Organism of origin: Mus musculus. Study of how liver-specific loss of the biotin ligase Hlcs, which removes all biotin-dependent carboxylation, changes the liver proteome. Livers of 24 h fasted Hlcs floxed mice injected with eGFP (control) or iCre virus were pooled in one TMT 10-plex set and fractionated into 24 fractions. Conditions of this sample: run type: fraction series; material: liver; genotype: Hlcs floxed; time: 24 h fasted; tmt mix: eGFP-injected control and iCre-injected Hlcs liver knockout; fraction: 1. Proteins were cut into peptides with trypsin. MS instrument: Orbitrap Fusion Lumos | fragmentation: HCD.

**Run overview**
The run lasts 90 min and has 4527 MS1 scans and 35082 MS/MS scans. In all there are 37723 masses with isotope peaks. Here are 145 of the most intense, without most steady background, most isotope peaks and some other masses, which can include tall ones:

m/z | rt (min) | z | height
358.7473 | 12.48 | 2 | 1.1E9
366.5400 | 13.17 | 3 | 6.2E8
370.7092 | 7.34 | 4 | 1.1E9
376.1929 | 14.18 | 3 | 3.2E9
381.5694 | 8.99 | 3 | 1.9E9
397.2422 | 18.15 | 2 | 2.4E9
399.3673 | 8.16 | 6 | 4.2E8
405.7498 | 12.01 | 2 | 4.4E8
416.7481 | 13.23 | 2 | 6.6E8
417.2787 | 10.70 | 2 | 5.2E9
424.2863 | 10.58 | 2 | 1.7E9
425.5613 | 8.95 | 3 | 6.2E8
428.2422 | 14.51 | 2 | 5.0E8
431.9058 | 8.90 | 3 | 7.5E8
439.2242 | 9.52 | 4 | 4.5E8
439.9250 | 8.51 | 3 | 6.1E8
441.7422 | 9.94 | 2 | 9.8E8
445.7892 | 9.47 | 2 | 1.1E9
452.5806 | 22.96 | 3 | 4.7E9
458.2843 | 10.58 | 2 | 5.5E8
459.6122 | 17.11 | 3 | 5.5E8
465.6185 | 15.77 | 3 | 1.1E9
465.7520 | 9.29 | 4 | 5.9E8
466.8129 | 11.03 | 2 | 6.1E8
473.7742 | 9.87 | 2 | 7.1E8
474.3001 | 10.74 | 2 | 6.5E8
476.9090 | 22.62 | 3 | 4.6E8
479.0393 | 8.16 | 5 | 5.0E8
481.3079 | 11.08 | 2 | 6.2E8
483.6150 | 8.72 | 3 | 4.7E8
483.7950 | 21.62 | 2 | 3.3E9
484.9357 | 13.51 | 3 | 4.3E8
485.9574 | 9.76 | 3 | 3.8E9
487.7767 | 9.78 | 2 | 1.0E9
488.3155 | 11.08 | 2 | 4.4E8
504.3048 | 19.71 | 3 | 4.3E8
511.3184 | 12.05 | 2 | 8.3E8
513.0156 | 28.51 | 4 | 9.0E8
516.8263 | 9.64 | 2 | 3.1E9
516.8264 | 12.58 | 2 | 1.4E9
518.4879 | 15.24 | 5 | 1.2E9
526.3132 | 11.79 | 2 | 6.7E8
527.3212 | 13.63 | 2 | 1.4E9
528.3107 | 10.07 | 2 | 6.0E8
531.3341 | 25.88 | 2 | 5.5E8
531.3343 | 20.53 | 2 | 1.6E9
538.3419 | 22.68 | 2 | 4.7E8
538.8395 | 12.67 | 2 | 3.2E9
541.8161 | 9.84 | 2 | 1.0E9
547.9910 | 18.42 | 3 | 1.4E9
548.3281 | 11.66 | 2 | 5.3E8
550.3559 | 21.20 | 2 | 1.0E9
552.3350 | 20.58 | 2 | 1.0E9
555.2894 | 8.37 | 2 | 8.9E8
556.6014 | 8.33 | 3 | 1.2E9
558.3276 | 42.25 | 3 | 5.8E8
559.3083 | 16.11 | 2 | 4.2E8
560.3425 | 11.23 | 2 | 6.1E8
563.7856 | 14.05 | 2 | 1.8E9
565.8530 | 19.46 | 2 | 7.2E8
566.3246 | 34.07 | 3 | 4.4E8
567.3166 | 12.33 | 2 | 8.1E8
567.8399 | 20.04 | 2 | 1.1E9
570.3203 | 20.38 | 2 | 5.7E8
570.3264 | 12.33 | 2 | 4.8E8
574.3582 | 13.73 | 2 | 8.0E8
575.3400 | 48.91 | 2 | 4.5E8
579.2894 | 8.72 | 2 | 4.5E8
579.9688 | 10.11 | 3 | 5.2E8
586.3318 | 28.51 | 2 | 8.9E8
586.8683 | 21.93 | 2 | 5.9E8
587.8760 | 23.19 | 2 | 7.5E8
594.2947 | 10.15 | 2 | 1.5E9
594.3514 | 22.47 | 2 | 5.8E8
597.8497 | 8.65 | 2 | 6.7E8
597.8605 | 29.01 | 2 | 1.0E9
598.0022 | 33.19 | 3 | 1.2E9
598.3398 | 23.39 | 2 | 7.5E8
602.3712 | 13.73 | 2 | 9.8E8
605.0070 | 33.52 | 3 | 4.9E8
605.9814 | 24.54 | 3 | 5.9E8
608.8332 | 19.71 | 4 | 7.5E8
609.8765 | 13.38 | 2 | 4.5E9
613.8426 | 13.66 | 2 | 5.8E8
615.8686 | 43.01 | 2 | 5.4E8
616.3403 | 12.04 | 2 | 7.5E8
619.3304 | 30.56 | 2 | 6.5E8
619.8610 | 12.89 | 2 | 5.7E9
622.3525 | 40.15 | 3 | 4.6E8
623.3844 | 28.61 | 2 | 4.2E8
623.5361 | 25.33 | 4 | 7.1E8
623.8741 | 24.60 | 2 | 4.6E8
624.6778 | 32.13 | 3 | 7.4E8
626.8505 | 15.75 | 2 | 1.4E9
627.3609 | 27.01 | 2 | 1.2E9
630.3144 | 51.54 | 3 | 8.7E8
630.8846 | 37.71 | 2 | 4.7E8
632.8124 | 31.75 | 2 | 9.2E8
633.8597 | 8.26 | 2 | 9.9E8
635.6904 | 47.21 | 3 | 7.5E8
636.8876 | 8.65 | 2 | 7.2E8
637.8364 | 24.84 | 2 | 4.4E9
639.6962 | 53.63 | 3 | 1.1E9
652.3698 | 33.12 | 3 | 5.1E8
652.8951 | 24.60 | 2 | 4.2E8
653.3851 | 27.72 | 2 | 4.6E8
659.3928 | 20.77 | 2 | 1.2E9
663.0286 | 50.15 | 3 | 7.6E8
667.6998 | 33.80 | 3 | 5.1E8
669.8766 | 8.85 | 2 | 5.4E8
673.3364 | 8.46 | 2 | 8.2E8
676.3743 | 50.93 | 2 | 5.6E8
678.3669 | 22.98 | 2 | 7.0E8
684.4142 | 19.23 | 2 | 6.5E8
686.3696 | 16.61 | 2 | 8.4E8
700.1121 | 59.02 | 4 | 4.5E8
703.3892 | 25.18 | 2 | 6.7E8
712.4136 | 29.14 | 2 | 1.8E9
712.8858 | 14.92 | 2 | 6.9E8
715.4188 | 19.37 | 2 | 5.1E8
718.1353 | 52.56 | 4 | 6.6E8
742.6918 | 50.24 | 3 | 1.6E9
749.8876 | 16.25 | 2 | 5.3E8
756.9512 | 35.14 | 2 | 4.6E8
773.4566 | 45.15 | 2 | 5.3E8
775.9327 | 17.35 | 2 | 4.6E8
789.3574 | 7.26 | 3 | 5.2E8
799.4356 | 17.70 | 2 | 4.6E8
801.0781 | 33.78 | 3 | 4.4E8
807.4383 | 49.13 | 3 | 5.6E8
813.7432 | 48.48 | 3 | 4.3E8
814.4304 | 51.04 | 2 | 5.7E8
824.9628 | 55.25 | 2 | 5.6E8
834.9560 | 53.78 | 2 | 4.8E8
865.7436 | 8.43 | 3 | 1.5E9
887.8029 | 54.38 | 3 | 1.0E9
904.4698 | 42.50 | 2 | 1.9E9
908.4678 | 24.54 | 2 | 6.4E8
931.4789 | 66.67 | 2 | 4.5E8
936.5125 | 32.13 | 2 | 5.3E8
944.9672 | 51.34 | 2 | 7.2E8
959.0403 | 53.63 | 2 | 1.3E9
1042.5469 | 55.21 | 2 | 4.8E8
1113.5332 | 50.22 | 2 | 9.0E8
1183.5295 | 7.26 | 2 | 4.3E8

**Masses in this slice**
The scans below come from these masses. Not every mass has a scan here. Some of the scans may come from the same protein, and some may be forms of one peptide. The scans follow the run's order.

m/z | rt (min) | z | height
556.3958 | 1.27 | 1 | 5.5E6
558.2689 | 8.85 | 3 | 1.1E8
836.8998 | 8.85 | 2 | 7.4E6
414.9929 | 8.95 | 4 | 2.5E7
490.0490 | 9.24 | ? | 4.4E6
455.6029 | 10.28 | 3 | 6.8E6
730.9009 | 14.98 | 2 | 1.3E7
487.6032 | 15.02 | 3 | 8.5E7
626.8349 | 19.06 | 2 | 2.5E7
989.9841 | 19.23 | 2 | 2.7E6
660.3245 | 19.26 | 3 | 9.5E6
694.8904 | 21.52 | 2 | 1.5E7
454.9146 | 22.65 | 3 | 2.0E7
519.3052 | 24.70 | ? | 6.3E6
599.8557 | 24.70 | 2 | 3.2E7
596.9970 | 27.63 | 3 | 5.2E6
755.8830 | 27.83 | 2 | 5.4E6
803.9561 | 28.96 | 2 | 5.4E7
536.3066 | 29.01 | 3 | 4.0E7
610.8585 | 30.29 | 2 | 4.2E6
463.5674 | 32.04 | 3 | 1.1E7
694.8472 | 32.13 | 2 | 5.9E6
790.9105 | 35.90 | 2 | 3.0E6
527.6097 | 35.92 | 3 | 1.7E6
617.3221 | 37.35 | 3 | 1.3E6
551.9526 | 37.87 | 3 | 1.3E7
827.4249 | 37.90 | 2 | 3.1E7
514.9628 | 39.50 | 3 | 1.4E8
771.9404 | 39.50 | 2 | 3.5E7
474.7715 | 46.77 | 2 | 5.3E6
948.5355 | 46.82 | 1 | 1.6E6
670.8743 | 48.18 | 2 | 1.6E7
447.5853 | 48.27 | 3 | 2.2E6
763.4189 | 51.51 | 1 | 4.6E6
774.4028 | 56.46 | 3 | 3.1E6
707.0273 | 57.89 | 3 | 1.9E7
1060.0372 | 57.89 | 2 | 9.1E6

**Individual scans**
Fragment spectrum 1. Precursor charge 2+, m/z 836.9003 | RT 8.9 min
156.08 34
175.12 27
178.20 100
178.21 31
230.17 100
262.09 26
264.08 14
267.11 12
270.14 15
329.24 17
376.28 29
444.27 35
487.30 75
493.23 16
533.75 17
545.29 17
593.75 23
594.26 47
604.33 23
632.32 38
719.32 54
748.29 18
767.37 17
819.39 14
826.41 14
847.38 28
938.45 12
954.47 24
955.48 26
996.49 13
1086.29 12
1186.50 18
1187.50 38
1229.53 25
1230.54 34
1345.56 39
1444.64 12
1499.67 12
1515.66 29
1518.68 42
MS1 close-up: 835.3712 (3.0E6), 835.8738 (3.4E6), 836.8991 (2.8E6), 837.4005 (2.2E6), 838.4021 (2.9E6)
Proposed peptide: [TMT6plex]-VDC[Carbamidomethyl]DQHSDIAQR (confidence 99%)
Source protein: Endoplasmic reticulum resident protein 44 (Erp44, Q9D1Q6)
Peak labels: 175.12 (y1), 230.17 (whole tag), 329.24 (b1), 444.27 (b2), 487.30 (y4), 593.75 (b8^2+), 719.32 (b4), 819.39 (a5), 826.41 (y7), 847.38 (b5), 954.47 (y8), 955.48 (y8 13C), 1186.50 (b8), 1229.53 (y10), 1230.54 (y10 13C)

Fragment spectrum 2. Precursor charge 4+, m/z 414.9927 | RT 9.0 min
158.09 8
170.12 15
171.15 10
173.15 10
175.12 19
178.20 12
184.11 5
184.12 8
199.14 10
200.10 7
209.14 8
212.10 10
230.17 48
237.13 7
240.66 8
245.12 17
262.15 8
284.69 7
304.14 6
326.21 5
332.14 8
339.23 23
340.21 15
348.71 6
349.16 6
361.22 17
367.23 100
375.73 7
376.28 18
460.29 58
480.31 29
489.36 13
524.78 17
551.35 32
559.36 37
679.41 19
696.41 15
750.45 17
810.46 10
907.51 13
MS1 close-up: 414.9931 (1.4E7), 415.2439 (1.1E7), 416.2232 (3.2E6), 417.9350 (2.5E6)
Proposed peptide: [TMT6plex]-HLAQAPNHVVVSR (confidence 99%)
Source protein: Serotransferrin (Tf, Q921I1)
Peak labels: 158.09 (y1-NH3), 171.15 (internal VV-CO), 175.12 (y1), 184.11 (internal PN-CO), 184.12 (b1^2+), 199.14 (internal VV), 200.10 (internal AQ), 209.14 (internal HV-CO), 212.10 (internal PN), 230.17 (whole tag), 237.13 (internal HV), 240.66 (b2^2+), 245.12 (y2-NH3), 262.15 (y2), 339.23 (a1), 340.21 (b4^2+), 348.71 (y6^2+), 349.16 (internal PNH), 361.22 (y3), 367.23 (b1), 375.73 (b5^2+), 460.29 (y4), 480.31 (b2), 551.35 (b3), 559.36 (y5), 679.41 (b4), 696.41 (y6), 750.45 (b5), 810.46 (y7), 907.51 (y8)

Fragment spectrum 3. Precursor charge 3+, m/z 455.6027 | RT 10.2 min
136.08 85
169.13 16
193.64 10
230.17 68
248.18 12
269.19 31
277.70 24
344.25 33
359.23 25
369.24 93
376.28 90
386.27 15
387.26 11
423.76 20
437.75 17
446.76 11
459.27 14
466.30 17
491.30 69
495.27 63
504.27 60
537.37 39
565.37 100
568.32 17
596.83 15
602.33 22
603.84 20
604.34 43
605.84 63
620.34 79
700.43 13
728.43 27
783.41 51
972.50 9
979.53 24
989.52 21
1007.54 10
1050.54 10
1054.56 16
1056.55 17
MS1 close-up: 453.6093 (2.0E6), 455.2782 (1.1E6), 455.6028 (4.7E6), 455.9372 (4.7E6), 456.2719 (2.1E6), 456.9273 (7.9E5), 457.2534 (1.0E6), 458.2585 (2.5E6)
Proposed peptide: [TMT6plex]-RPVYEDK[TMT6plex] (confidence 99%)
Source protein: Eukaryotic translation initiation factor 5B (Eif5b, Q05D44)
Peak labels: 136.08 (imm. Y), 193.64 (b1^2+), 230.17 (whole tag), 376.28 (y1), 386.27 (b1), 437.75 (b5^2+), 466.30 (b2-NH3), 491.30 (y2), 495.27 (b6^2+), 565.37 (b3-NH3), 602.33 (y3-H2O), 620.34 (y3), 728.43 (b4-NH3), 783.41 (y4), 972.50 (b6-NH3), 979.53 (y6), 989.52 (b6)

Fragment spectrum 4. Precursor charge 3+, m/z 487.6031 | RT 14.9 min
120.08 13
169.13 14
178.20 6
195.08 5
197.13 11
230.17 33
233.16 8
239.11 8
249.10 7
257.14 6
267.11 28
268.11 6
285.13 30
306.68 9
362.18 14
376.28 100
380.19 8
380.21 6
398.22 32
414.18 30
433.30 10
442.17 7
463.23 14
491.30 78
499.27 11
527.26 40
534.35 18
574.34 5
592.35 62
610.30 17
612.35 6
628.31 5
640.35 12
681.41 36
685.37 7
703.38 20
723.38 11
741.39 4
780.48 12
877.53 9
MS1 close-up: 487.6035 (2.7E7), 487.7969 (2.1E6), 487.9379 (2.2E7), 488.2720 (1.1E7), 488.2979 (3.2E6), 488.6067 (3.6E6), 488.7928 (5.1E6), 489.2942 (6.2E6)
Proposed peptide: IFHELTQTDK[TMT6plex] (confidence 99%)
Source protein: C-1-tetrahydrofolate synthase, cytoplasmic (Mthfd1, Q922D8)
Peak labels: 120.08 (imm. F), 230.17 (whole tag), 233.16 (a2), 239.11 (internal HE-CO), 249.10 (internal HE-H2O), 257.14 (internal FH-CO), 267.11 (internal HE), 285.13 (internal FH), 362.18 (internal HEL-H2O), 376.28 (y1), 380.19 (internal HEL), 380.21 (b3-H2O), 398.22 (b3), 414.18 (internal FHE), 491.30 (y2), 499.27 (a4), 527.26 (b4), 574.34 (y3-H2O), 592.35 (y3), 612.35 (a5), 640.35 (b5), 703.38 (y4-NH3), 723.38 (b6-H2O), 741.39 (b6)

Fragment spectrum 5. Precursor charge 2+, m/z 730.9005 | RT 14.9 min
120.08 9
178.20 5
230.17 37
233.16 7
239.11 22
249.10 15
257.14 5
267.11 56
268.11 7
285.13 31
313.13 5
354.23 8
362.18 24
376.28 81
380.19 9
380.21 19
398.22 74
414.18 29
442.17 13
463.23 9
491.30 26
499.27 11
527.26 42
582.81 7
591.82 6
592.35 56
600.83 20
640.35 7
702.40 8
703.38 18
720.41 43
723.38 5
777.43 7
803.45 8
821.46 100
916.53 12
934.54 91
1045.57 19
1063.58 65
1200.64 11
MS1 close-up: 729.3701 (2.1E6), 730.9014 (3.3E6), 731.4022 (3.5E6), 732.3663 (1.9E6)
The same neutral mass as scan 4, at another charge and at about the same time. Shared peaks include scan 4's b3, b4, b5, y1, y2 and y3.
Proposed peptide: IFHELTQTDK[TMT6plex] (confidence 99%)
Source protein: C-1-tetrahydrofolate synthase, cytoplasmic (Mthfd1, Q922D8)
Peak labels: 120.08 (imm. F), 230.17 (whole tag), 233.16 (a2), 239.11 (internal HE-CO), 249.10 (internal HE-H2O), 257.14 (internal FH-CO), 267.11 (internal HE), 285.13 (internal FH), 362.18 (internal HEL-H2O), 376.28 (y1), 380.19 (internal HEL), 380.21 (b3-H2O), 398.22 (b3), 414.18 (internal FHE), 491.30 (y2), 499.27 (a4), 527.26 (b4), 591.82 (y8-H2O^2+), 592.35 (y3), 600.83 (y8^2+), 640.35 (b5), 702.40 (y4-H2O), 703.38 (y4-NH3), 720.41 (y4), 723.38 (b6-H2O), 803.45 (y5-H2O), 821.46 (y5), 916.53 (y6-H2O), 934.54 (y6), 1045.57 (y7-H2O), 1063.58 (y7), 1200.64 (y8)

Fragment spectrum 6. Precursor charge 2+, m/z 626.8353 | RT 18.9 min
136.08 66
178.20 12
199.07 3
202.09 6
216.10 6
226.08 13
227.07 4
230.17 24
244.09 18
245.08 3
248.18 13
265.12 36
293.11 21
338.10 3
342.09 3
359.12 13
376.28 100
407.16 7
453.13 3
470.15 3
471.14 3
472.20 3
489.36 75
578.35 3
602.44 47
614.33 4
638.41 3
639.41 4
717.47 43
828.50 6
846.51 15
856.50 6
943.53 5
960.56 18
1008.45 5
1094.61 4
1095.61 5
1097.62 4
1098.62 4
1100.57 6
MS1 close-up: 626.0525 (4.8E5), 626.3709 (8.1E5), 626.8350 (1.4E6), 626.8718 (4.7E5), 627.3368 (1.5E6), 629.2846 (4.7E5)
Proposed peptide: YENEDLIK[TMT6plex] (confidence 99%)
Source protein: Coiled-coil domain-containing protein 25 (Ccdc25, Q78PG9)
Peak labels: 136.08 (imm. Y), 216.10 (internal EN-CO), 226.08 (internal EN-H2O), 227.07 (internal ED-H2O), 230.17 (whole tag), 244.09 (internal EN), 245.08 (internal ED), 265.12 (a2), 293.11 (b2), 359.12 (internal NED), 376.28 (y1), 407.16 (b3), 472.20 (internal NEDL), 489.36 (y2), 602.44 (y3), 717.47 (y4), 828.50 (y5-H2O), 846.51 (y5), 943.53 (y6-NH3), 960.56 (y6)

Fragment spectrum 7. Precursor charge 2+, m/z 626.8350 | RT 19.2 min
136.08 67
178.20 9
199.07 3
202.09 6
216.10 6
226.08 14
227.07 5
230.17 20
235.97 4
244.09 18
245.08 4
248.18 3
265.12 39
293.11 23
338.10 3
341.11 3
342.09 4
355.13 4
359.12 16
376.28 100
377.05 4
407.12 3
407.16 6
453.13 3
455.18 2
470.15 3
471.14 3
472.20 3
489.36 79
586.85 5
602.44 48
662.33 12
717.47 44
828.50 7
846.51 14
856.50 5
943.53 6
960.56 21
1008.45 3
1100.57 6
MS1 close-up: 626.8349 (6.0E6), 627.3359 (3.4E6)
The same precursor as scan 6 and at about the same time. Recurring here: that scan's b2, b3, y1, y2, y3, y4, y5 and y6.
Proposed peptide: YENEDLIK[TMT6plex] (confidence 99%)
Source protein: Coiled-coil domain-containing protein 25 (Ccdc25, Q78PG9)
Peak labels: 136.08 (imm. Y), 216.10 (internal EN-CO), 226.08 (internal EN-H2O), 227.07 (internal ED-H2O), 230.17 (whole tag), 244.09 (internal EN), 245.08 (internal ED), 265.12 (a2), 293.11 (b2), 341.11 (internal NED-H2O), 359.12 (internal NED), 376.28 (y1), 407.16 (b3), 472.20 (internal NEDL), 489.36 (y2), 602.44 (y3), 717.47 (y4), 828.50 (y5-H2O), 846.51 (y5), 943.53 (y6-NH3), 960.56 (y6)

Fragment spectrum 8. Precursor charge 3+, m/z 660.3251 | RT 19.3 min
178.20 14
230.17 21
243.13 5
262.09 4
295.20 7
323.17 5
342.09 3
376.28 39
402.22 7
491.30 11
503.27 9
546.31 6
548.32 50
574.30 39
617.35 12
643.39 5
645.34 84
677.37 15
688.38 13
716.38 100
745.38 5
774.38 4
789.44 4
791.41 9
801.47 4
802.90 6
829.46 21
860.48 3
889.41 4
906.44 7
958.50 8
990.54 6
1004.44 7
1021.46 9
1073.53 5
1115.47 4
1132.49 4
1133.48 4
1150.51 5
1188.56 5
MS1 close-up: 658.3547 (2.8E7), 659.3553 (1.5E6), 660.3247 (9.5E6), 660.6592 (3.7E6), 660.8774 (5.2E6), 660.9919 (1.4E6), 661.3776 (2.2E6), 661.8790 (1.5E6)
Proposed peptide: [TMT6plex]-GDTAAALEDDNEGDK[TMT6plex] (confidence 99%)
Source protein: Eukaryotic translation initiation factor 5B (Eif5b, Q05D44)
Peak labels: 230.17 (whole tag), 243.13 (internal LE), 376.28 (y1), 402.22 (b2), 491.30 (y2), 503.27 (b3), 546.31 (a4), 548.32 (y3), 574.30 (b4), 617.35 (a5), 645.34 (b5), 677.37 (y4), 688.38 (a6), 716.38 (b6), 774.38 (y5-NH3), 791.41 (y5), 801.47 (a7), 829.46 (b7), 889.41 (y6-NH3), 906.44 (y6), 958.50 (b8), 1004.44 (y7-NH3), 1021.46 (y7), 1073.53 (b9), 1132.49 (y8-H2O), 1133.48 (y8-NH3), 1150.51 (y8), 1188.56 (b10)

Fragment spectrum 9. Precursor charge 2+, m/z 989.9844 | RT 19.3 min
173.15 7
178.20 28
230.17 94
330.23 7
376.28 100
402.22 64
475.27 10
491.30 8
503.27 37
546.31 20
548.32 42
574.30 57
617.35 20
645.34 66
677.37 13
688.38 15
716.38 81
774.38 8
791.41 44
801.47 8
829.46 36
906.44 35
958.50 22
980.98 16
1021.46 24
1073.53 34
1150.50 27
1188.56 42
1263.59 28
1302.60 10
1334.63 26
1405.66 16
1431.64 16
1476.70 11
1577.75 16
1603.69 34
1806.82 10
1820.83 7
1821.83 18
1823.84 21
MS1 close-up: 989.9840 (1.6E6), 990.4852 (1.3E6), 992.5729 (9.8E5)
Same neutral mass as scan 8, at another charge and at about the same time. Recurring here: scan 8's y1, y2, y3, y4, y5, y6, y7 and y8.
Proposed peptide: [TMT6plex]-GDTAAALEDDNEGDK[TMT6plex] (confidence 99%)
Source protein: Eukaryotic translation initiation factor 5B (Eif5b, Q05D44)
Peak labels: 230.17 (whole tag), 376.28 (y1), 402.22 (b2), 475.27 (a3), 491.30 (y2), 503.27 (b3), 546.31 (a4), 548.32 (y3), 574.30 (b4), 617.35 (a5), 645.34 (b5), 677.37 (y4), 688.38 (a6), 716.38 (b6), 774.38 (y5-NH3), 791.41 (y5), 801.47 (a7), 829.46 (b7), 906.44 (y6), 958.50 (b8), 980.98 (p-H2O^2+), 1021.46 (y7), 1073.53 (b9), 1150.50 (y8), 1188.56 (b10), 1263.59 (y9), 1302.60 (b11), 1334.63 (y10), 1405.66 (y11), 1431.64 (b12), 1476.70 (y12), 1577.75 (y13), 1603.69 (b14)

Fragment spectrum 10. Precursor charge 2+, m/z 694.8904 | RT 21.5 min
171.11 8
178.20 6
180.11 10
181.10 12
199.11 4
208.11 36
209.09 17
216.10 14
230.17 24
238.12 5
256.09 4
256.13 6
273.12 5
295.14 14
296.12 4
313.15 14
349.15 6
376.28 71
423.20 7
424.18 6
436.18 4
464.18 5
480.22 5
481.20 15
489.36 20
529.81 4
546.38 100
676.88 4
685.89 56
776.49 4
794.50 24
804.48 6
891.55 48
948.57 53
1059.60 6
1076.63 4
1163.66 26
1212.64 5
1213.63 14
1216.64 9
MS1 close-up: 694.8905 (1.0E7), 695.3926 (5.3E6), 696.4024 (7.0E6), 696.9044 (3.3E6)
Proposed peptide: QPSQGPTFGIK[TMT6plex] (confidence 99%)
Source protein: C-1-tetrahydrofolate synthase, cytoplasmic (Mthfd1, Q922D8)
Peak labels: 171.11 (internal GI), 181.10 (internal PT-H2O), 199.11 (internal PT), 208.11 (b2-H2O), 209.09 (b2-NH3), 216.10 (internal SQ), 230.17 (whole tag), 238.12 (internal GPT-H2O), 256.13 (internal GPT), 273.12 (internal SQG), 295.14 (b3-H2O), 296.12 (b3-NH3), 313.15 (b3), 376.28 (y1), 423.20 (b4-H2O), 424.18 (b4-NH3), 480.22 (b5-H2O), 481.20 (b5-NH3), 489.36 (y2), 529.81 (y8-H2O^2+), 546.38 (y3), 685.89 (p-H2O^2+), 776.49 (y5-H2O), 794.50 (y5), 891.55 (y6), 948.57 (y7), 1059.60 (y8-NH3), 1076.63 (y8), 1163.66 (y9)

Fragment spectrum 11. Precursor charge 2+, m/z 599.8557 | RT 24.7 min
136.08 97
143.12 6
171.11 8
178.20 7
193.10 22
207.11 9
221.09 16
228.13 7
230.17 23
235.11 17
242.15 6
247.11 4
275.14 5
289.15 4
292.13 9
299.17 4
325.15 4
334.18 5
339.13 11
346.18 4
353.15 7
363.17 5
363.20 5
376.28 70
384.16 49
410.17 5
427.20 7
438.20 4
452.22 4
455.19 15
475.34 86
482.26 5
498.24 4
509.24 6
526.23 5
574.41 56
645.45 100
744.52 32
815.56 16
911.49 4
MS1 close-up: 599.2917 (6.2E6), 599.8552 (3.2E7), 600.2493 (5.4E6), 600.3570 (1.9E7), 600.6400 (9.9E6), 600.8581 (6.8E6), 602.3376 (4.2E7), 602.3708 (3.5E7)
Proposed peptide: GYYAVAVVK[TMT6plex] (confidence 99%)
Source protein: Serotransferrin (Tf, Q921I1)
Peak labels: 136.08 (imm. Y), 143.12 (internal AV-CO), 171.11 (internal AV), 193.10 (a2), 207.11 (internal YA-CO), 221.09 (b2), 230.17 (whole tag), 235.11 (internal YA), 242.15 (internal AVA), 334.18 (internal YAV), 376.28 (y1), 384.16 (b3), 427.20 (a4), 455.19 (b4), 475.34 (y2), 574.41 (y3), 645.45 (y4), 744.52 (y5), 815.56 (y6)

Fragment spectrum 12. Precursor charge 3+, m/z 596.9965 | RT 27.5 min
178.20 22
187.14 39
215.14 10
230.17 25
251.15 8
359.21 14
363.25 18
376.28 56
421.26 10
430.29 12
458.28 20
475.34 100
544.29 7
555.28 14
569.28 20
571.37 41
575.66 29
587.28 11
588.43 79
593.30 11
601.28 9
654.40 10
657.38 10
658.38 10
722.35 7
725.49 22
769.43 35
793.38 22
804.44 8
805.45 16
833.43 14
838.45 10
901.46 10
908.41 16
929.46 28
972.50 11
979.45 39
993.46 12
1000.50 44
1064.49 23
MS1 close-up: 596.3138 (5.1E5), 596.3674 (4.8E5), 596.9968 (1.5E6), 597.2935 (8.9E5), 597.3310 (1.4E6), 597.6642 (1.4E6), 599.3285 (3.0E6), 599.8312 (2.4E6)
Proposed peptide: [TMT6plex]-EVLM[Oxidation]DC[Carbamidomethyl]AHLVK[TMT6plex] (confidence 99%)
Source protein: Coiled-coil domain-containing protein 25 (Ccdc25, Q78PG9)
Peak labels: 230.17 (whole tag), 251.15 (internal HL), 359.21 (b1), 363.25 (y4^2+), 376.28 (y1), 421.26 (internal AHLV), 430.29 (a2), 458.28 (b2), 475.34 (y2), 571.37 (b3), 575.66 (p-CH4SO^3+), 588.43 (y3), 601.28 (b8^2+), 654.40 (b4-CH4SO), 725.49 (y4), 769.43 (b5-CH4SO), 833.43 (b5), 929.46 (b6-CH4SO), 993.46 (b6), 1000.50 (b7-CH4SO), 1064.49 (b7)

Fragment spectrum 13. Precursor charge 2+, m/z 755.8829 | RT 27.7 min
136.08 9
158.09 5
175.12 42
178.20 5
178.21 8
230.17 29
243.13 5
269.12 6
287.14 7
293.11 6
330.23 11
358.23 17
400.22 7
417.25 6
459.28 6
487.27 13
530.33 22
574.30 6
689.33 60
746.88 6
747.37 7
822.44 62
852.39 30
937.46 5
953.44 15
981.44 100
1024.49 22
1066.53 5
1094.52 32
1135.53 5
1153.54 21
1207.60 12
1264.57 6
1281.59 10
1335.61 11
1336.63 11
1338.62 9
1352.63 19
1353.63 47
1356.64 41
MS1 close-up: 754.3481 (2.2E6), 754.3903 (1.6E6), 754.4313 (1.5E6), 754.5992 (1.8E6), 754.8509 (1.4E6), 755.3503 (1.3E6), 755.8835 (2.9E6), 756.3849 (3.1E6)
Proposed peptide: [TMT6plex]-QESDYEILER (confidence 99%)
Source protein: Isoleucine--tRNA ligase, cytoplasmic (Iars1, Q8BU30)
Peak labels: 136.08 (imm. Y), 158.09 (y1-NH3), 175.12 (y1), 230.17 (whole tag), 243.13 (internal EI), 287.14 (y2-NH3), 293.11 (internal YE), 330.23 (a1), 358.23 (b1), 400.22 (y3-NH3), 417.25 (y3), 459.28 (a2), 487.27 (b2), 530.33 (y4), 574.30 (b3), 689.33 (b4), 746.88 (p-H2O^2+), 747.37 (p-NH3^2+), 822.44 (y6), 852.39 (b5), 937.46 (y7), 953.44 (a6), 981.44 (b6), 1024.49 (y8), 1066.53 (a7), 1094.52 (b7), 1135.53 (y9-H2O), 1153.54 (y9), 1207.60 (b8)

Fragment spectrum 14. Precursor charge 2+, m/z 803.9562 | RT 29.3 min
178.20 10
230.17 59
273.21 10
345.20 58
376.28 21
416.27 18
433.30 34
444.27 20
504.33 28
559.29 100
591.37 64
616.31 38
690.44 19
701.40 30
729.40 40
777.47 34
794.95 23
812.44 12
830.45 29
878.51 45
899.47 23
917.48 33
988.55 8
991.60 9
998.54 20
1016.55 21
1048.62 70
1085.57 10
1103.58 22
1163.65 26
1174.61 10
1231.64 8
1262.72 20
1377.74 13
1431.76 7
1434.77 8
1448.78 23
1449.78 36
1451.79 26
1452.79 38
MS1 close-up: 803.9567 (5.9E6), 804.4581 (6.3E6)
Proposed peptide: [TMT6plex]-DVDGLTSVSAGK[TMT6plex] (confidence 99%)
Source protein: C-1-tetrahydrofolate synthase, cytoplasmic (Mthfd1, Q922D8)
Peak labels: 230.17 (whole tag), 345.20 (b1), 376.28 (y1), 416.27 (a2), 433.30 (y2), 444.27 (b2), 504.33 (y3), 559.29 (b3), 591.37 (y4), 616.31 (b4), 690.44 (y5), 701.40 (a5), 729.40 (b5), 777.47 (y6), 794.95 (p-H2O^2+), 812.44 (b6-H2O), 830.45 (b6), 878.51 (y7), 899.47 (b7-H2O), 917.48 (b7), 988.55 (a8), 991.60 (y8), 998.54 (b8-H2O), 1016.55 (b8), 1048.62 (y9), 1085.57 (b9-H2O), 1103.58 (b9), 1163.65 (y10), 1174.61 (b10), 1231.64 (b11), 1262.72 (y11)

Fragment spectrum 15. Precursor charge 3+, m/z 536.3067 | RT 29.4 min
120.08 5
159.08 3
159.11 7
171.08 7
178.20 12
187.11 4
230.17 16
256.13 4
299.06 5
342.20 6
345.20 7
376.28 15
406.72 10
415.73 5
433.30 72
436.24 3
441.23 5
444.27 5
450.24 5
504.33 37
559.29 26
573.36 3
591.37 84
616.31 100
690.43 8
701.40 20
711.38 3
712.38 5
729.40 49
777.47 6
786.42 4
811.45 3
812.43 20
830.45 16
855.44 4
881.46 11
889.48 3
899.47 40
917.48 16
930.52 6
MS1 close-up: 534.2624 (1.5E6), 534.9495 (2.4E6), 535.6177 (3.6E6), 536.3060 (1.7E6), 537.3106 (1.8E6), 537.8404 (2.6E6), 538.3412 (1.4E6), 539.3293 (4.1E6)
The same neutral mass as scan 14, at another charge and at about the same time. The peaks in common include that scan's b6, b7, y1, y2, y3, y4, y5 and y6.
Proposed peptide: [TMT6plex]-DVDGLTSVSAGK[TMT6plex] (confidence 99%)
Source protein: C-1-tetrahydrofolate synthase, cytoplasmic (Mthfd1, Q922D8)
Peak labels: 159.08 (internal SA), 159.11 (internal SV-CO), 187.11 (internal SV), 230.17 (whole tag), 345.20 (b1), 376.28 (y1), 433.30 (y2), 444.27 (b2), 504.33 (y3), 559.29 (b3), 573.36 (y4-H2O), 591.37 (y4), 616.31 (b4), 690.43 (y5), 701.40 (a5), 711.38 (b5-H2O), 729.40 (b5), 777.47 (y6), 812.43 (b6-H2O), 830.45 (b6), 889.48 (a7), 899.47 (b7-H2O), 917.48 (b7)

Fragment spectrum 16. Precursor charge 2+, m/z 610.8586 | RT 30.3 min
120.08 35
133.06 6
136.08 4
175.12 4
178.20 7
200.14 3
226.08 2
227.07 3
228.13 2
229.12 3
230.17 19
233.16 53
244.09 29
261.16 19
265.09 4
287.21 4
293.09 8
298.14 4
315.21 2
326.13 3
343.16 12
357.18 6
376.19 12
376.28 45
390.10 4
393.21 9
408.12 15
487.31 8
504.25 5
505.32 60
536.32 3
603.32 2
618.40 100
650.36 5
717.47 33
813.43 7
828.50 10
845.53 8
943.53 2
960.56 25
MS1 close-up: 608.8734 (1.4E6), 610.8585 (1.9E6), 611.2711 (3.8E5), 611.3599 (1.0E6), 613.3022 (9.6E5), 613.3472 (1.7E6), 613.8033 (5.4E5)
Proposed peptide: FIDQVIEK[TMT6plex] (confidence 99%)
Source protein: Poly(A)-specific ribonuclease PARN (Parn, Q8VDG3)
Peak labels: 120.08 (imm. F), 200.14 (internal QV-CO), 228.13 (internal QV), 229.12 (internal ID), 230.17 (whole tag), 233.16 (a2), 244.09 (internal DQ), 261.16 (b2), 343.16 (internal DQV), 357.18 (internal IDQ), 376.19 (b3), 376.28 (y1), 487.31 (y2-H2O), 504.25 (b4), 505.32 (y2), 603.32 (b5), 618.40 (y3), 717.47 (y4), 828.50 (y5-NH3), 845.53 (y5), 943.53 (y6-NH3), 960.56 (y6)

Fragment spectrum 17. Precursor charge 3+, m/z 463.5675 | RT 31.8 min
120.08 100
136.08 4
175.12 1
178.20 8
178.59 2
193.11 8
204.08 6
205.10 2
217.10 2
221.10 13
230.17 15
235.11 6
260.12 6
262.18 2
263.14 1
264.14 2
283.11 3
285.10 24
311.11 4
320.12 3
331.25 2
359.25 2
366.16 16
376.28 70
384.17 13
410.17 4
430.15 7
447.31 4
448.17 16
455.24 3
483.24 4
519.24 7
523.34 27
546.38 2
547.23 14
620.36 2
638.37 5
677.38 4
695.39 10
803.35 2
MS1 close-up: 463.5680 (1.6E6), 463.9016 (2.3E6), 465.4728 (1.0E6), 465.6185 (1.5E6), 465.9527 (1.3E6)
Proposed peptide: HM[Oxidation]YVFGDFK[TMT6plex] (confidence 95%)
Source protein: Endoplasmic reticulum resident protein 44 (Erp44, Q9D1Q6)
Peak labels: 120.08 (imm. F), 136.08 (imm. Y), 205.10 (internal FG), 221.10 (b2-CH4SO), 230.17 (whole tag), 262.18 (y2^2+), 263.14 (internal YV), 283.11 (internal M[Oxidation]Y-CO), 285.10 (b2), 311.11 (internal M[Oxidation]Y), 320.12 (internal FGD), 359.25 (y1-NH3), 376.28 (y1), 384.17 (b3-CH4SO), 410.17 (internal M[Oxidation]YV), 430.15 (b3-H2O), 448.17 (b3), 483.24 (b4-CH4SO), 519.24 (a4), 523.34 (y2), 547.23 (b4), 620.36 (y3-H2O), 638.37 (y3), 677.38 (y4-H2O), 695.39 (y4)

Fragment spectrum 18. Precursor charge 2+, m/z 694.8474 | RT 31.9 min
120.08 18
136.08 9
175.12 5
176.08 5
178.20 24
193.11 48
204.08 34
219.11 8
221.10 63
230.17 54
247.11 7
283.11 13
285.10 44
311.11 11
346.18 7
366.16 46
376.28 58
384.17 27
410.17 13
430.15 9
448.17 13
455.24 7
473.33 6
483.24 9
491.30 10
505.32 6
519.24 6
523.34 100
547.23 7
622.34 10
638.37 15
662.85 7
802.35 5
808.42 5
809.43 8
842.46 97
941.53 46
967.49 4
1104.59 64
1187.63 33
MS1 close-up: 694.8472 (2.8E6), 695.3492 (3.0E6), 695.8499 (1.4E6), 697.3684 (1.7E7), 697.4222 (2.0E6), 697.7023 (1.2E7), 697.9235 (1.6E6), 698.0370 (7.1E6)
The same neutral mass as scan 17, in a different charge state and at about the same time. Recurring here: scan 17's b2, b3, b4, y1, y2 and y3.
Proposed peptide: HM[Oxidation]YVFGDFK[TMT6plex] (confidence 98%)
Source protein: Endoplasmic reticulum resident protein 44 (Erp44, Q9D1Q6)
Peak labels: 120.08 (imm. F), 136.08 (imm. Y), 221.10 (b2-CH4SO), 230.17 (whole tag), 283.11 (internal M[Oxidation]Y-CO), 285.10 (b2), 311.11 (internal M[Oxidation]Y), 376.28 (y1), 384.17 (b3-CH4SO), 410.17 (internal M[Oxidation]YV), 430.15 (b3-H2O), 448.17 (b3), 483.24 (b4-CH4SO), 519.24 (a4), 523.34 (y2), 547.23 (b4), 638.37 (y3), 662.85 (p-CH4SO^2+), 802.35 (b7-CH4SO), 842.46 (y5), 941.53 (y6), 1104.59 (y7), 1187.63 (y8-CH4SO)

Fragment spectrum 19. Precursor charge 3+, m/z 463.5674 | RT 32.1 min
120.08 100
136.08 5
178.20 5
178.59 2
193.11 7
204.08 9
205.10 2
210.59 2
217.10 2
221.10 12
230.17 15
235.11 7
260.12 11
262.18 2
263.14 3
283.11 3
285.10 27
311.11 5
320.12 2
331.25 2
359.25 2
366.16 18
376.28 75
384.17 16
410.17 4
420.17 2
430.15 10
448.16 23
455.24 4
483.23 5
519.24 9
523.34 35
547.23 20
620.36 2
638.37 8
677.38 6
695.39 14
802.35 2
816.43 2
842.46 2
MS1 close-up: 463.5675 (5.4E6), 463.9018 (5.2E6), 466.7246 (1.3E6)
Same neutral mass as scan 18, in a different charge state and at about the same time. The peaks in common include that scan's b2, b3, b4, y1, y2, y3 and y5.
Proposed peptide: HM[Oxidation]YVFGDFK[TMT6plex] (confidence 95%)
Source protein: Endoplasmic reticulum resident protein 44 (Erp44, Q9D1Q6)
Peak labels: 120.08 (imm. F), 136.08 (imm. Y), 205.10 (internal FG), 221.10 (b2-CH4SO), 230.17 (whole tag), 262.18 (y2^2+), 263.14 (internal YV), 283.11 (internal M[Oxidation]Y-CO), 285.10 (b2), 311.11 (internal M[Oxidation]Y), 320.12 (internal FGD), 359.25 (y1-NH3), 376.28 (y1), 384.17 (b3-CH4SO), 410.17 (internal M[Oxidation]YV), 420.17 (a3), 430.15 (b3-H2O), 448.16 (b3), 483.23 (b4-CH4SO), 519.24 (a4), 523.34 (y2), 547.23 (b4), 620.36 (y3-H2O), 638.37 (y3), 677.38 (y4-H2O), 695.39 (y4), 802.35 (b7-CH4SO), 842.46 (y5)

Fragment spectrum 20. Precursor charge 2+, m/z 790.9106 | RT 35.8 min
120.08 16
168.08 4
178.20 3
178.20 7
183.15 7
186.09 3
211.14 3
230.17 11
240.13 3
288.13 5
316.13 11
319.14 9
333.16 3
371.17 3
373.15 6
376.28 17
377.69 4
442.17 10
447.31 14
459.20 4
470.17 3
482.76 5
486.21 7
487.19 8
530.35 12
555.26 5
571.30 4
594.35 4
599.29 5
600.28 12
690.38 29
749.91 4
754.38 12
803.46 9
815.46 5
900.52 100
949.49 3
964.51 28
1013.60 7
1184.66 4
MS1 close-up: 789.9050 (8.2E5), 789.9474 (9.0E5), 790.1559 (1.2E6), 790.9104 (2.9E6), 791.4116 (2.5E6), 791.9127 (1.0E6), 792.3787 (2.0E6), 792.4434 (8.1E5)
Proposed peptide: QGFGNLPIC[Carbamidomethyl]M[Oxidation]AK[TMT6plex] (confidence 99%)
Source protein: C-1-tetrahydrofolate synthase, cytoplasmic (Mthfd1, Q922D8) (or a close relative)
Peak labels: 120.08 (imm. F), 168.08 (b2-H2O), 186.09 (b2), 230.17 (whole tag), 316.13 (b3-NH3), 319.14 (internal FGN), 333.16 (b3), 371.17 (internal PIC[Carbamidomethyl]), 373.15 (b4-NH3), 376.28 (y1), 447.31 (y2), 482.76 (y6^2+), 486.21 (b5-H2O), 487.19 (b5-NH3), 530.35 (y3-CH4SO), 594.35 (y3), 599.29 (b6-H2O), 600.28 (b6-NH3), 690.38 (y4-CH4SO), 754.38 (y4), 803.46 (y5-CH4SO), 900.52 (y6-CH4SO), 964.51 (y6), 1013.60 (y7-CH4SO), 1184.66 (y9-CH4SO)

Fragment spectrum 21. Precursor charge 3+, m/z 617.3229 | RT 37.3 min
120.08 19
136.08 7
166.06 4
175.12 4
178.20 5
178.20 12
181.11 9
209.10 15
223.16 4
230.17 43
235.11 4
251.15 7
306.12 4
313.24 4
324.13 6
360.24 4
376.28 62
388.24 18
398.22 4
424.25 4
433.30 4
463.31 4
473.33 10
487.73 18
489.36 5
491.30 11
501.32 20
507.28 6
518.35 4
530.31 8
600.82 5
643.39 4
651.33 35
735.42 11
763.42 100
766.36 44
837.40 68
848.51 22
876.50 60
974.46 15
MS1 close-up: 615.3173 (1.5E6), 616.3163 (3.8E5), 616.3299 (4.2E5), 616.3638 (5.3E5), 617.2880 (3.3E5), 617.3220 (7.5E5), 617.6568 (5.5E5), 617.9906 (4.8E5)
Proposed peptide: [TMT6plex]-GTIN[Deamidated]FLHADC[Carbamidomethyl]DK[TMT6plex] (confidence 95%)
Source protein: Endoplasmic reticulum resident protein 44 (Erp44, Q9D1Q6)
Peak labels: 120.08 (imm. F), 181.11 (internal HA-CO), 209.10 (internal HA), 223.16 (internal LH-CO), 230.17 (whole tag), 251.15 (internal LH), 324.13 (internal HAD), 360.24 (a2), 376.28 (y1), 388.24 (b2), 398.22 (internal FLH), 473.33 (a3), 487.73 (y6^2+), 491.30 (y2), 501.32 (b3), 507.28 (b7^2+), 651.33 (y3), 735.42 (a5), 763.42 (b5), 766.36 (y4), 837.40 (y5), 848.51 (a6), 876.50 (b6), 974.46 (y6)

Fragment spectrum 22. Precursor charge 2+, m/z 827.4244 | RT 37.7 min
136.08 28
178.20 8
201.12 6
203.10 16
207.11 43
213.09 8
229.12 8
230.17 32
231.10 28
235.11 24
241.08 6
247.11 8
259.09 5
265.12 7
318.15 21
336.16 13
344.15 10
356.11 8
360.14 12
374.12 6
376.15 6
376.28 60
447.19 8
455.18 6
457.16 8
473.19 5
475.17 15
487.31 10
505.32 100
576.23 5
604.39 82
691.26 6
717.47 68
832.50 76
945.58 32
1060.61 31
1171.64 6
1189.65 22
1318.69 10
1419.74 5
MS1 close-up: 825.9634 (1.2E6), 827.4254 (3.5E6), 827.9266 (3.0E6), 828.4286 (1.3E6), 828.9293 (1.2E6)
Proposed peptide: AYTEEDLDLVEK[TMT6plex] (confidence 99%)
Source protein: C-1-tetrahydrofolate synthase, cytoplasmic (Mthfd1, Q922D8)
Peak labels: 136.08 (imm. Y), 201.12 (internal DL-CO), 203.10 (internal TE-CO), 207.11 (a2), 213.09 (internal TE-H2O), 229.12 (internal DL), 230.17 (whole tag), 231.10 (internal TE), 235.11 (b2), 241.08 (internal EE-H2O), 247.11 (internal YT-H2O), 259.09 (internal EE), 265.12 (internal YT), 318.15 (b3-H2O), 336.16 (b3), 344.15 (internal DLD), 356.11 (internal EED-H2O), 360.14 (internal TEE), 374.12 (internal EED), 376.28 (y1), 447.19 (b4-H2O), 473.19 (internal EDLD), 475.17 (internal TEED), 487.31 (y2-H2O), 505.32 (y2), 576.23 (b5-H2O), 604.39 (y3), 691.26 (b6-H2O), 717.47 (y4), 832.50 (y5), 945.58 (y6), 1060.61 (y7), 1171.64 (y8-H2O), 1189.65 (y8), 1318.69 (y9), 1419.74 (y10)

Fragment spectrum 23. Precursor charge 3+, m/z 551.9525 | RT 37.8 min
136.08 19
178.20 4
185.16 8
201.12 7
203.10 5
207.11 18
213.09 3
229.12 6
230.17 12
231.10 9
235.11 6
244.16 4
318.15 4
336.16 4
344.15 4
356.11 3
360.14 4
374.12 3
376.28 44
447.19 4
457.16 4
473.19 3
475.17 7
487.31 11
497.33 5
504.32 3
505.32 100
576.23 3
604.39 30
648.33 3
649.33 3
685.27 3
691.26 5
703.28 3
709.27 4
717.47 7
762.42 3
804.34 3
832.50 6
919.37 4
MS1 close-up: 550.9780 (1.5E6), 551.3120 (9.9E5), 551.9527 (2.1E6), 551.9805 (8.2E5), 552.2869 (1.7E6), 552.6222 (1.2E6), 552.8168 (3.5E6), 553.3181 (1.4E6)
The same neutral mass as scan 22, at another charge and at about the same time. Recurring here: that scan's b2, b3, y1, y2, y3, y4 and y5.
Proposed peptide: AYTEEDLDLVEK[TMT6plex] (confidence 99%)
Source protein: C-1-tetrahydrofolate synthase, cytoplasmic (Mthfd1, Q922D8)
Peak labels: 136.08 (imm. Y), 201.12 (internal DL-CO), 203.10 (internal TE-CO), 207.11 (a2), 213.09 (internal TE-H2O), 229.12 (internal DL), 230.17 (whole tag), 231.10 (internal TE), 235.11 (b2), 244.16 (y2-H2O^2+), 318.15 (b3-H2O), 336.16 (b3), 344.15 (internal DLD), 356.11 (internal EED-H2O), 360.14 (internal TEE), 374.12 (internal EED), 376.28 (y1), 447.19 (b4-H2O), 473.19 (internal EDLD), 475.17 (internal TEED), 487.31 (y2-H2O), 505.32 (y2), 576.23 (b5-H2O), 604.39 (y3), 691.26 (b6-H2O), 709.27 (b6), 717.47 (y4), 804.34 (b7-H2O), 832.50 (y5), 919.37 (b8-H2O)

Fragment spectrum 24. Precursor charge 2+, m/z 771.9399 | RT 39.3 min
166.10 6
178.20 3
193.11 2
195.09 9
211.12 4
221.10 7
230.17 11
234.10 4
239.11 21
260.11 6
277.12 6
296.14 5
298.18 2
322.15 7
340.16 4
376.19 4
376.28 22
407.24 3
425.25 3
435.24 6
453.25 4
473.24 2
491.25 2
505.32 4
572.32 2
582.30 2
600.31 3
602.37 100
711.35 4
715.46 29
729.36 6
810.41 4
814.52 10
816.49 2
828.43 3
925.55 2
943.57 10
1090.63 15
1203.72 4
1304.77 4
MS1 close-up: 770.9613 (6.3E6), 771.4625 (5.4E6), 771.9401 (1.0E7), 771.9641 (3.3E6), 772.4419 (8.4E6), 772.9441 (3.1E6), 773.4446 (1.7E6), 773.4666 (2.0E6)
Proposed peptide: HTTIFEVLPEK[TMT6plex] (confidence 99%)
Source protein: Serotransferrin (Tf, Q921I1)
Peak labels: 211.12 (a2), 221.10 (b2-H2O), 230.17 (whole tag), 239.11 (b2), 277.12 (internal FE), 322.15 (b3-H2O), 340.16 (b3), 376.19 (internal FEV), 376.28 (y1), 425.25 (a4), 435.24 (b4-H2O), 453.25 (b4), 491.25 (internal TIFE), 505.32 (y2), 572.32 (a5), 582.30 (b5-H2O), 600.31 (b5), 602.37 (y3), 711.35 (b6-H2O), 715.46 (y4), 729.36 (b6), 810.41 (b7-H2O), 814.52 (y5), 828.43 (b7), 925.55 (y6-H2O), 943.57 (y6), 1090.63 (y7), 1203.72 (y8), 1304.77 (y9)

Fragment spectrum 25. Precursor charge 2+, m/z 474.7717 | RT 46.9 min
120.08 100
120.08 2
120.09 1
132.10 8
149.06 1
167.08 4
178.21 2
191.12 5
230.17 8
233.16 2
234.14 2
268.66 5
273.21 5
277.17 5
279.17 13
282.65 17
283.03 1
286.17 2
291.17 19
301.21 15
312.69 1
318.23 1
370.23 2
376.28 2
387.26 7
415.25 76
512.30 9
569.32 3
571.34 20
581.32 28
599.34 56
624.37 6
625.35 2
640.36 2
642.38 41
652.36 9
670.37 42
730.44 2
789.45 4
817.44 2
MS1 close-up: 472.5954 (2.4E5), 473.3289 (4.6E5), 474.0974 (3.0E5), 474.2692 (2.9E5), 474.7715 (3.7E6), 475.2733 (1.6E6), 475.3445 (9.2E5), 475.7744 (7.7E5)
Proposed peptide: [TMT6plex]-ANPSAFL (confidence 99%)
Source protein: Tetraspanin-13 (Tspan13, Q9D8C2) (or a close relative)
Peak labels: 120.08 (imm. F), 132.10 (y1), 230.17 (whole tag), 273.21 (a1), 279.17 (y2), 301.21 (b1), 387.26 (a2), 415.25 (b2), 512.30 (b3), 571.34 (a4), 581.32 (b4-H2O), 599.34 (b4), 642.38 (a5), 652.36 (b5-H2O), 670.37 (b5), 789.45 (a6), 817.44 (b6)

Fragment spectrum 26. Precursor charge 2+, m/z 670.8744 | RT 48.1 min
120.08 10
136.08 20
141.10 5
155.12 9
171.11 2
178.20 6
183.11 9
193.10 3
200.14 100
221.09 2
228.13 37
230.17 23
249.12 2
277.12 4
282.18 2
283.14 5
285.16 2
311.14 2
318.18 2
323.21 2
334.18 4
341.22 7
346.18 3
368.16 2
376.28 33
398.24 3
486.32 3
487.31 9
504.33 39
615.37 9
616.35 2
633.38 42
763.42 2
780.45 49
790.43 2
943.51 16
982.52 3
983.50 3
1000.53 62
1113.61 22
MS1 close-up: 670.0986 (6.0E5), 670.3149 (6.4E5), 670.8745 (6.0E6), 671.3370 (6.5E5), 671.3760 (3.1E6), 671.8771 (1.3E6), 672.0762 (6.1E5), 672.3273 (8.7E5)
Proposed peptide: NIIGYFEQK[TMT6plex] (confidence 99%)
Source protein: Endoplasmic reticulum resident protein 44 (Erp44, Q9D1Q6)
Peak labels: 120.08 (imm. F), 136.08 (imm. Y), 171.11 (internal IG), 193.10 (internal GY-CO), 200.14 (a2), 221.09 (internal GY), 228.13 (b2), 230.17 (whole tag), 249.12 (internal FE-CO), 277.12 (internal FE), 283.14 (internal YF-CO), 311.14 (internal YF), 323.21 (b3-H2O), 334.18 (internal IGY), 341.22 (b3), 368.16 (internal GYF), 376.28 (y1), 398.24 (b4), 486.32 (y2-H2O), 487.31 (y2-NH3), 504.33 (y2), 615.37 (y3-H2O), 616.35 (y3-NH3), 633.38 (y3), 763.42 (y4-NH3), 780.45 (y4), 943.51 (y5), 982.52 (y6-H2O), 983.50 (y6-NH3), 1000.53 (y6), 1113.61 (y7)

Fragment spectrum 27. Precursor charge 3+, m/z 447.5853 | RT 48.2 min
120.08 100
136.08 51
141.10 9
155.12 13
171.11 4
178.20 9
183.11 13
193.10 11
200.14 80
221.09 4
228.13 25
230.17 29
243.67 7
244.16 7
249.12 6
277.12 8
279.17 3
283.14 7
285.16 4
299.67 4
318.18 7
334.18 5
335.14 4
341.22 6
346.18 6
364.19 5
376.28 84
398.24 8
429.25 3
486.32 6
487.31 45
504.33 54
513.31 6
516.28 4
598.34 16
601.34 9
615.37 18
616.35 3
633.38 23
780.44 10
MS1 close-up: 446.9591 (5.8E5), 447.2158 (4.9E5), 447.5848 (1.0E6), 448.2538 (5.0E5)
The same neutral mass as scan 26, at another charge and at about the same time. Recurring here: scan 26's b2, b3, b4, y1, y2, y3 and y4.
Proposed peptide: NIIGYFEQK[TMT6plex] (confidence 99%)
Source protein: Endoplasmic reticulum resident protein 44 (Erp44, Q9D1Q6)
Peak labels: 120.08 (imm. F), 136.08 (imm. Y), 171.11 (internal IG), 193.10 (internal GY-CO), 200.14 (a2), 221.09 (internal GY), 228.13 (b2), 230.17 (whole tag), 244.16 (y2-NH3^2+), 249.12 (internal FE-CO), 277.12 (internal FE), 334.18 (internal IGY), 341.22 (b3), 376.28 (y1), 398.24 (b4), 486.32 (y2-H2O), 487.31 (y2-NH3), 504.33 (y2), 615.37 (y3-H2O), 616.35 (y3-NH3), 633.38 (y3), 780.44 (y4)

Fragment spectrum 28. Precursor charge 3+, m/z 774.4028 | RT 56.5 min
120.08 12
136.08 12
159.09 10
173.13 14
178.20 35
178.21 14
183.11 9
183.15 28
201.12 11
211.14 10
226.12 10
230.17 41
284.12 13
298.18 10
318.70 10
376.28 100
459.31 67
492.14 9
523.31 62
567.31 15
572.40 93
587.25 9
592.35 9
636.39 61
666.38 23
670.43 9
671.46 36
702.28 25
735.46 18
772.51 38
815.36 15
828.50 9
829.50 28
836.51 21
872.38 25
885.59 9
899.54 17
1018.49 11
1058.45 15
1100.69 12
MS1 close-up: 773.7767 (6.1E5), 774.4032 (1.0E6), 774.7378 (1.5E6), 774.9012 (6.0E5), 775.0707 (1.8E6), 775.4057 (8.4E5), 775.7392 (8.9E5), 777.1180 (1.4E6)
Proposed peptide: GEPISC[Carbamidomethyl]EDLGVSGALTVLM[Oxidation]K[TMT6plex] (confidence 90%)
Source protein: C-1-tetrahydrofolate synthase, cytoplasmic (Mthfd1, Q922D8)
Peak labels: 230.17 (whole tag), 284.12 (b3), 298.18 (internal PIS), 318.70 (y3^2+), 376.28 (y1), 459.31 (y2-CH4SO), 492.14 (internal SC[Carbamidomethyl]ED), 523.31 (y2), 572.40 (y3-CH4SO), 587.25 (internal PISC[Carbamidomethyl]E), 636.39 (y3), 671.46 (y4-CH4SO), 702.28 (internal PISC[Carbamidomethyl]ED), 735.46 (y4), 772.51 (y5-CH4SO), 836.51 (y5), 885.59 (y6-CH4SO), 1058.45 (b10), 1100.69 (y9-CH4SO)

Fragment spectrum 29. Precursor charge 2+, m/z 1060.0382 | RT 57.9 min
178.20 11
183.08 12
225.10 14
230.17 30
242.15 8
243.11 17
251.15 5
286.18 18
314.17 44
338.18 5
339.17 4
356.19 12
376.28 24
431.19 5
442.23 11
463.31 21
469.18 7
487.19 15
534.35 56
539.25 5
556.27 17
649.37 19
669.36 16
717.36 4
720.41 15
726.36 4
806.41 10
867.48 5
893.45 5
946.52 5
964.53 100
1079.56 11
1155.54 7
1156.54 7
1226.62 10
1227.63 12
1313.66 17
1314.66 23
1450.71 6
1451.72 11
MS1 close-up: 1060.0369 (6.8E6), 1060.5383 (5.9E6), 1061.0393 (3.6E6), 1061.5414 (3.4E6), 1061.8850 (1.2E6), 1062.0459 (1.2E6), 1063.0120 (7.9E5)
Proposed peptide: [Acetyl]-SAIQNLHSFDPFADASK[TMT6plex] (confidence 99%)
Source protein: Eukaryotic translation initiation factor 1 (Eif1, P48024)
Peak labels: 183.08 (b2-H2O), 225.10 (internal HS), 230.17 (whole tag), 242.15 (internal IQ), 243.11 (internal QN), 251.15 (internal LH), 286.18 (a3), 314.17 (b3), 338.18 (internal LHS), 356.19 (internal IQN), 376.28 (y1), 431.19 (internal DPFA), 442.23 (b4), 463.31 (y2), 487.19 (internal HSFD), 534.35 (y3), 539.25 (b5-NH3), 556.27 (b5), 649.37 (y4), 669.36 (b6), 720.41 (y5), 806.41 (b7), 867.48 (y6), 893.45 (b8), 946.52 (y7-H2O), 964.53 (y7), 1079.56 (y8), 1155.54 (b10), 1156.54 (b10 13C), 1226.62 (y9), 1227.63 (y9 13C), 1313.66 (y10), 1314.66 (y10 13C), 1450.71 (y11)

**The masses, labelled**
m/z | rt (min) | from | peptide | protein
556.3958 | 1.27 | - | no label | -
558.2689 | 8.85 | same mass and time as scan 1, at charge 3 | [TMT6plex]-VDC[Carbamidomethyl]DQHSDIAQR | Erp44
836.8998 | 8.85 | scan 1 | [TMT6plex]-VDC[Carbamidomethyl]DQHSDIAQR | Erp44
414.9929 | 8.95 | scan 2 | [TMT6plex]-HLAQAPNHVVVSR | Tf
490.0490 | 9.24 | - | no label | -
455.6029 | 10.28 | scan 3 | [TMT6plex]-RPVYEDK[TMT6plex] | Eif5b
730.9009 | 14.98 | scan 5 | IFHELTQTDK[TMT6plex] | Mthfd1
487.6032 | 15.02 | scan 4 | IFHELTQTDK[TMT6plex] | Mthfd1
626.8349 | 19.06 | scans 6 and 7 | YENEDLIK[TMT6plex] | Ccdc25
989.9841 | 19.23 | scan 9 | [TMT6plex]-GDTAAALEDDNEGDK[TMT6plex] | Eif5b
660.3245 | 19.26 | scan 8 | [TMT6plex]-GDTAAALEDDNEGDK[TMT6plex] | Eif5b
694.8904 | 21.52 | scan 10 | QPSQGPTFGIK[TMT6plex] | Mthfd1
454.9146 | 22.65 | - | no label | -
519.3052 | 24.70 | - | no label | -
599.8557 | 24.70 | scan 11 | GYYAVAVVK[TMT6plex] | Tf
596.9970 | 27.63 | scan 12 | [TMT6plex]-EVLM[Oxidation]DC[Carbamidomethyl]AHLVK[TMT6plex] | Ccdc25
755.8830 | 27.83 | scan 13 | [TMT6plex]-QESDYEILER | Iars1
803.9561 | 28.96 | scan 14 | [TMT6plex]-DVDGLTSVSAGK[TMT6plex] | Mthfd1
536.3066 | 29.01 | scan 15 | [TMT6plex]-DVDGLTSVSAGK[TMT6plex] | Mthfd1
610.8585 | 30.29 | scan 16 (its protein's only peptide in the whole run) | FIDQVIEK[TMT6plex] | Parn (rests on one peptide)
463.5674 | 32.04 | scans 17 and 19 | HM[Oxidation]YVFGDFK[TMT6plex] | Erp44
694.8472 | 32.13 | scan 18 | HM[Oxidation]YVFGDFK[TMT6plex] | Erp44
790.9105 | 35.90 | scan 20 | QGFGNLPIC[Carbamidomethyl]M[Oxidation]AK[TMT6plex] | Mthfd1 (or a close relative)
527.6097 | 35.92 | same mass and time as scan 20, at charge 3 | QGFGNLPIC[Carbamidomethyl]M[Oxidation]AK[TMT6plex] | Mthfd1 (or a close relative)
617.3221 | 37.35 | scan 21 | [TMT6plex]-GTIN[Deamidated]FLHADC[Carbamidomethyl]DK[TMT6plex] | Erp44
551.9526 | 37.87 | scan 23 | AYTEEDLDLVEK[TMT6plex] | Mthfd1
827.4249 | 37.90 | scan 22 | AYTEEDLDLVEK[TMT6plex] | Mthfd1
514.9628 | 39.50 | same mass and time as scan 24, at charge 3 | HTTIFEVLPEK[TMT6plex] | Tf
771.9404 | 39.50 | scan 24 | HTTIFEVLPEK[TMT6plex] | Tf
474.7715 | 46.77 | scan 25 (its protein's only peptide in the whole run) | [TMT6plex]-ANPSAFL | Tspan13 (or a close relative) (rests on one peptide)
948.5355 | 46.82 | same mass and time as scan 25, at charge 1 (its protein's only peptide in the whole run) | [TMT6plex]-ANPSAFL | Tspan13 (or a close relative) (rests on one peptide)
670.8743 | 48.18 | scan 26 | NIIGYFEQK[TMT6plex] | Erp44
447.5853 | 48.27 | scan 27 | NIIGYFEQK[TMT6plex] | Erp44
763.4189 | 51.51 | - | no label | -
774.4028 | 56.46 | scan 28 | GEPISC[Carbamidomethyl]EDLGVSGALTVLM[Oxidation]K[TMT6plex] | Mthfd1
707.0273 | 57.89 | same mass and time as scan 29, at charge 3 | [Acetyl]-SAIQNLHSFDPFADASK[TMT6plex] | Eif1
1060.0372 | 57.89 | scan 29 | [Acetyl]-SAIQNLHSFDPFADASK[TMT6plex] | Eif1

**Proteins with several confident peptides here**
- Scans 1, 17, 18, 19, 21, 26 and 27: 4 peptides of Endoplasmic reticulum resident protein 44 (Erp44, Q9D1Q6). These scans cover residues 90-101, 162-170, 292-303 and 328-336 of its 406 residues.
- Scans 2, 11 and 24: 3 peptides of Serotransferrin (Tf, Q921I1). These scans cover residues 226-236, 447-455 and 598-610 of its 697 residues.
- Scans 3, 8 and 9: 2 peptides of Eukaryotic translation initiation factor 5B (Eif5b, Q05D44). These scans cover residues 298-312 and 442-448 of its 1216 residues.
- Scans 4, 5, 10, 14, 15, 20, 22, 23 and 28: 6 peptides of C-1-tetrahydrofolate synthase, cytoplasmic (Mthfd1, Q922D8). These scans cover residues 123-134, 411-421, 464-473, 597-616, 722-733 and 855-866 of its 935 residues. 1 of the peptides could also come from a close relative.
- Scans 6, 7 and 12: 2 peptides of Coiled-coil domain-containing protein 25 (Ccdc25, Q78PG9). These scans cover residues 24-31 and 66-76 of its 208 residues.